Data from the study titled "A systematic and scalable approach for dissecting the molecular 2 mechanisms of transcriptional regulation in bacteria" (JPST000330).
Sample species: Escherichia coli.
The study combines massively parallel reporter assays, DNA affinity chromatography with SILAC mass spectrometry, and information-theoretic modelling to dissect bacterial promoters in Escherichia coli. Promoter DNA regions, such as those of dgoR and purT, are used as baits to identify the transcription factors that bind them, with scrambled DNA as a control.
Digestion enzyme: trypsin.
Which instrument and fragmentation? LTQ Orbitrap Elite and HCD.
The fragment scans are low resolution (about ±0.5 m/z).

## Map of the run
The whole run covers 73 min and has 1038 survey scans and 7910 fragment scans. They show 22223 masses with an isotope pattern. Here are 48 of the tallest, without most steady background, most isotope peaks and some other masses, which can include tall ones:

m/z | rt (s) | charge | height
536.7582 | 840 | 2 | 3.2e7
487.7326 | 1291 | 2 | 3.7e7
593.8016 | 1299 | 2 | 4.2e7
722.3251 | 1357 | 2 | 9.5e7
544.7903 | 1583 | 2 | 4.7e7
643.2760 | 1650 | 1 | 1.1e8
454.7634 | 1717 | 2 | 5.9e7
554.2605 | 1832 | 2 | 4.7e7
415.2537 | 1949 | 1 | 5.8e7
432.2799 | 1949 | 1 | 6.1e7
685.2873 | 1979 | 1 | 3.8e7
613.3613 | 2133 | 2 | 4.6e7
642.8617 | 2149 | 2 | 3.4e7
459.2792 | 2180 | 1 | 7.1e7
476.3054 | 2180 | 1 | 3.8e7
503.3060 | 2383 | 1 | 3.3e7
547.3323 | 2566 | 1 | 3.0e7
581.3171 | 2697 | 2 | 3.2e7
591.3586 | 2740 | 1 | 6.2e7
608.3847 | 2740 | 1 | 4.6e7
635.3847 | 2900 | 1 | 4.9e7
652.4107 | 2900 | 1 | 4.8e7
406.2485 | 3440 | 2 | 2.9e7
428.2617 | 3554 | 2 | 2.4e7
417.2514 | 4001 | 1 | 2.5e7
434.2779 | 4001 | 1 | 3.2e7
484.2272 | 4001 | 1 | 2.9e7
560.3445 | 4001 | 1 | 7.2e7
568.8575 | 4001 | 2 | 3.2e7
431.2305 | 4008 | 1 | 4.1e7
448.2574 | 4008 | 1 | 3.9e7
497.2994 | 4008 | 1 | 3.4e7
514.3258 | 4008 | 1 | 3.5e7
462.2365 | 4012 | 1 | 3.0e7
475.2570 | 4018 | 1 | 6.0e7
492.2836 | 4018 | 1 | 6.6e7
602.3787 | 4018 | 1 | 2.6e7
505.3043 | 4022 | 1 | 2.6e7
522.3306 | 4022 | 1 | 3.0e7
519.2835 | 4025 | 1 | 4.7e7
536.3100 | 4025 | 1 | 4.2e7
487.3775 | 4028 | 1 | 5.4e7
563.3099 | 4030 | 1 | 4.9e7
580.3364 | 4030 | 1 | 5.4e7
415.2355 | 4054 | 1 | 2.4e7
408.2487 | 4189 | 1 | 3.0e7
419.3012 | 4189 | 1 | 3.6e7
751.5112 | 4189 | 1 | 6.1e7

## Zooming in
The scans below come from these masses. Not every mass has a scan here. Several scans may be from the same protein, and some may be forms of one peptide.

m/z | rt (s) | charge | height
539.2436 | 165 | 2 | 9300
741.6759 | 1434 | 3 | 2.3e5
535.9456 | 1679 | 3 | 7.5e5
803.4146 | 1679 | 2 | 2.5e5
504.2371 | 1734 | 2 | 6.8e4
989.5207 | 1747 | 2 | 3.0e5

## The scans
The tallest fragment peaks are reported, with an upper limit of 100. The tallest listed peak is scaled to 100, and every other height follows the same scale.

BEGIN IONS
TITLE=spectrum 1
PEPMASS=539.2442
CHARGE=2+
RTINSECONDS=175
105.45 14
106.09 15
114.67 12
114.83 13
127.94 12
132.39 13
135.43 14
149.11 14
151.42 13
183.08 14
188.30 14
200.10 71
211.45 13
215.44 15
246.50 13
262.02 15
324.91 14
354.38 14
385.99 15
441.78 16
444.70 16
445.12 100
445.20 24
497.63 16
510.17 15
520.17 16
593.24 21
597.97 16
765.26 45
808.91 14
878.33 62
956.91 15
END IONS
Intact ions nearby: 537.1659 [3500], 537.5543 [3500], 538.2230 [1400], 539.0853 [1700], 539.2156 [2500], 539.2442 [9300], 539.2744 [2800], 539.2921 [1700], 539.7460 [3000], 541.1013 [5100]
Top candidate: AQLGDERSDS [confident, 99%]
Protein: Disulfide-bond oxidoreductase YfcG (yfcG, P77526)
Marked peaks: 106.09 = y1 +S; 593.24 = y5; 765.26 = y7 +GD; 878.33 = y8 +L; 200.10 = b2 +AQ; 183.08 = b2-NH3

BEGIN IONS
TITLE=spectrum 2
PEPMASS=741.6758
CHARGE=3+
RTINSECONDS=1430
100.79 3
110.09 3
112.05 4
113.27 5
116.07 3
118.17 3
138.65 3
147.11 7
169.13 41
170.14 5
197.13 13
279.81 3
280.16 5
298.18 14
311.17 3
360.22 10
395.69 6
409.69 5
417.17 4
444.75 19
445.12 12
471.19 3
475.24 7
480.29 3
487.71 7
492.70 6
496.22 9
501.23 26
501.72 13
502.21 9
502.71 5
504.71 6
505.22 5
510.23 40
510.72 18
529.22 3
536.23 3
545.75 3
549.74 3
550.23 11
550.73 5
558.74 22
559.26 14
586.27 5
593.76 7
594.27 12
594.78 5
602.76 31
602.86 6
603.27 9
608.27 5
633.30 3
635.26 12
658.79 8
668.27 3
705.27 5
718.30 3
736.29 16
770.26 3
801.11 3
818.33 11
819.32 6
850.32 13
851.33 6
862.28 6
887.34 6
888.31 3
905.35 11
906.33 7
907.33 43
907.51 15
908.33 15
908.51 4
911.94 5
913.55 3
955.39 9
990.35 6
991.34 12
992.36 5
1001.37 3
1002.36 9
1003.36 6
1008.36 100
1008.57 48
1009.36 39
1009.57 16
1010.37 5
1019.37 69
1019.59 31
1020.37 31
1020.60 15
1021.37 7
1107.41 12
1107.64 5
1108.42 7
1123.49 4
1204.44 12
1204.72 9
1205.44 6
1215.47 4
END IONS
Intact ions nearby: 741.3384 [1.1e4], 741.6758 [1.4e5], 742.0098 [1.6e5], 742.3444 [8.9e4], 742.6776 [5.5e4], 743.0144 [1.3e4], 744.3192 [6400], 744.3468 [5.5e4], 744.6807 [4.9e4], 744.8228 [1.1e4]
Top candidate: ISARGM[Oxidation]GESNPVTGNTC[Carbamidomethyl]DNVK [confident, 99%]
Protein: Outer membrane protein A (ompA, P0A911)
Marked peaks: 147.11 = y1 +K; 360.22 = y3 +NV; 475.24 = y4 +D; 635.26 = y5 +C[Carbamidomethyl]; 736.29 = y6 +T; 850.32 = y7 +N; 907.33 = y8 +G; 1008.36 = y9 +T; 504.71 = y9++; 1107.41 = y10 +V; 1204.44 = y11 +P; 602.76 = y11++; 818.33 = b8; 409.69 = b8++; 905.35 = b9 +S; 1019.37 = b10 +N; 510.23 = b10++; 558.74 = b11++ +P; 1215.47 = b12 +V; 608.27 = b12++; 658.79 = b13++ +T; 718.30 = y6-H2O; 990.35 = y9-H2O; 991.34 = y9-NH3; 887.34 = b9-H2O; 1001.37 = b10-H2O; 1002.36 = b10-NH3; 501.23 = b10-H2O++; 550.23 = b11-NH3++ or b11-H2O++; 594.27 = y11-NH3++ or y11-H2O++; 819.32 = b8 isotope; 851.33 = y7 isotope; 906.33 = b9 isotope; 992.36 = y9-NH3 isotope; 1003.36 = b10-NH3 isotope

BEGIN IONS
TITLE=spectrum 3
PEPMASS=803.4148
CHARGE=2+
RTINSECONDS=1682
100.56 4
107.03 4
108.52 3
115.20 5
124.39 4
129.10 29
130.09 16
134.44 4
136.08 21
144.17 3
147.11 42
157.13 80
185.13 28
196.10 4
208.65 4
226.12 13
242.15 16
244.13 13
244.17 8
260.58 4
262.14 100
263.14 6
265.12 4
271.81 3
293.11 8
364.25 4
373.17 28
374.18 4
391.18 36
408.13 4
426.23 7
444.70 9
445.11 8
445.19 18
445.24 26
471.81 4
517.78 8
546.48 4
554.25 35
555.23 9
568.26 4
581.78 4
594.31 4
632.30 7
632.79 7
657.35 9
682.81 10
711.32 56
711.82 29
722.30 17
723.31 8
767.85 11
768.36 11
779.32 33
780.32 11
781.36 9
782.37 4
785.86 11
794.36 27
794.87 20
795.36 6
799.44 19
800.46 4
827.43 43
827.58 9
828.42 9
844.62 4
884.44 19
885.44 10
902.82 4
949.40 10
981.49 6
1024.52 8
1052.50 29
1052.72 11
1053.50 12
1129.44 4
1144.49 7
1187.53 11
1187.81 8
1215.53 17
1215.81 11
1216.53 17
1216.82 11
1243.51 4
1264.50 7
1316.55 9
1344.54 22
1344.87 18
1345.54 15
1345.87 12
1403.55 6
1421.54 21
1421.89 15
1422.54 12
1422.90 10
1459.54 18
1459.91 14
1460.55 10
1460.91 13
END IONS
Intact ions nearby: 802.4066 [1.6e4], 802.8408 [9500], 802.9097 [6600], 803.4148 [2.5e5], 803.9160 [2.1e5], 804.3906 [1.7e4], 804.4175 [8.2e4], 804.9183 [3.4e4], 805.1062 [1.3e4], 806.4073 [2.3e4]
Top candidate: AIGTTGRGIGPAYEDK [confident, 99%]
Protein: Adenylosuccinate synthetase (purA, P0A7D6)
Marked peaks: 147.11 = y1 +K; 262.14 = y2 +D; 391.18 = y3 +E; 554.25 = y4 +Y; 722.30 = y6 +PA; 779.32 = y7 +G; 949.40 = y9 +GI; 581.78 = y11++ +GR; 632.30 = y12++ +T; 682.81 = y13++ +T; 1421.54 = y14 +G; 711.32 = y14++; 767.85 = y15++ +I; 185.13 = b2 +AI; 242.15 = b3 +G; 657.35 = b7; 827.43 = b9 +GI; 884.44 = b10 +G; 981.49 = b11 +P; 1052.50 = b12 +A; 1215.53 = b13 +Y; 1344.54 = b14 +E; 1459.54 = b15 +D; 129.10 = y1-H2O; 244.13 = y2-H2O; 373.17 = y3-H2O; 1144.49 = y11-H2O; 426.23 = b5-H2O; 157.13 = a2; 799.44 = a9; 1024.52 = a12; 794.36 = precursor-H2O++; 136.08 = immonium Y; 555.23 = y4 isotope; 723.31 = y6 isotope; 780.32 = y7 isotope; 885.44 = b10 isotope

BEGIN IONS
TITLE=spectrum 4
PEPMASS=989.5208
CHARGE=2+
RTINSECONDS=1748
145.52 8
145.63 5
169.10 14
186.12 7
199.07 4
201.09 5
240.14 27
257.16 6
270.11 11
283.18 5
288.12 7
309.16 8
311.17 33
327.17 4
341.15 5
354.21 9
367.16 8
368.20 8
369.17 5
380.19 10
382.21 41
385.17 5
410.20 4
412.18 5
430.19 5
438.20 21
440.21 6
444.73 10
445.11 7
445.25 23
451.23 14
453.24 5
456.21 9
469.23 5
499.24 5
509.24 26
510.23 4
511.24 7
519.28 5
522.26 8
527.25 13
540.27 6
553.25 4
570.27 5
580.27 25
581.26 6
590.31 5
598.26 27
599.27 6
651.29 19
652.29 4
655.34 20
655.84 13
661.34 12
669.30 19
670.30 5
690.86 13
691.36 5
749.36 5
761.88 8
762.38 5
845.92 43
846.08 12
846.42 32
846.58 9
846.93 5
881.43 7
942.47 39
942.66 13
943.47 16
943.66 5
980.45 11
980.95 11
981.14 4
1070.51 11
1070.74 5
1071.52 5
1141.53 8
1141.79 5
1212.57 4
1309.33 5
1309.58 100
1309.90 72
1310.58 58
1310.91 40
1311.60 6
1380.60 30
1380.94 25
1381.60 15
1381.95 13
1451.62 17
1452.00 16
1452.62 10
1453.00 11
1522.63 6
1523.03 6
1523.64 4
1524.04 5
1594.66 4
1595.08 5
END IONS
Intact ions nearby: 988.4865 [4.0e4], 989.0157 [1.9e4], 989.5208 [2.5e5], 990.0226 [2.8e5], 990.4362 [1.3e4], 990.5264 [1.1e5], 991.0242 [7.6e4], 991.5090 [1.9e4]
Top candidate: ESAPAAAAPAAQPALAARSEK [confident, 99%]
Protein: Dihydrolipoyllysine-residue succinyltransferase component of 2-oxoglutarate dehydrogenase complex (sucB, P0AFG7)
Marked peaks: 519.28 = y4; 590.31 = y5 +A; 661.34 = y6 +A; 942.47 = y9 +PAL; 1070.51 = y10 +Q; 1141.53 = y11 +A; 1212.57 = y12 +A; 1309.58 = y13 +P; 655.34 = y13++; 1380.60 = y14 +A; 690.86 = y14++; 1451.62 = y15 +A; 761.88 = y16++ +A; 845.92 = y18++ +PA; 881.43 = y19++ +A; 288.12 = b3 +ESA; 385.17 = b4 +P; 456.21 = b5 +A; 527.25 = b6 +A; 598.26 = b7 +A; 669.30 = b8 +A; 199.07 = b2-H2O; 270.11 = b3-H2O; 367.16 = b4-H2O; 438.20 = b5-H2O; 509.24 = b6-H2O; 580.27 = b7-H2O; 651.29 = b8-H2O; 499.24 = a6; 570.27 = a7; 980.45 = precursor-H2O++; 510.23 = b6-H2O isotope; 581.26 = b7-H2O isotope; 599.27 = b7 isotope; 652.29 = b8-H2O isotope; 670.30 = b8 isotope

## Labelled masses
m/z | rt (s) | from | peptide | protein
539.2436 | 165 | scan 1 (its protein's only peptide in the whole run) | AQLGDERSDS | yfcG (rests on one peptide)
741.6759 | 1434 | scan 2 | ISARGM[Oxidation]GESNPVTGNTC[Carbamidomethyl]DNVK | ompA
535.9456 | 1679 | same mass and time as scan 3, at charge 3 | AIGTTGRGIGPAYEDK | purA
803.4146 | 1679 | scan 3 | AIGTTGRGIGPAYEDK | purA
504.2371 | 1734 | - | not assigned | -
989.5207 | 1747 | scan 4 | ESAPAAAAPAAQPALAARSEK | sucB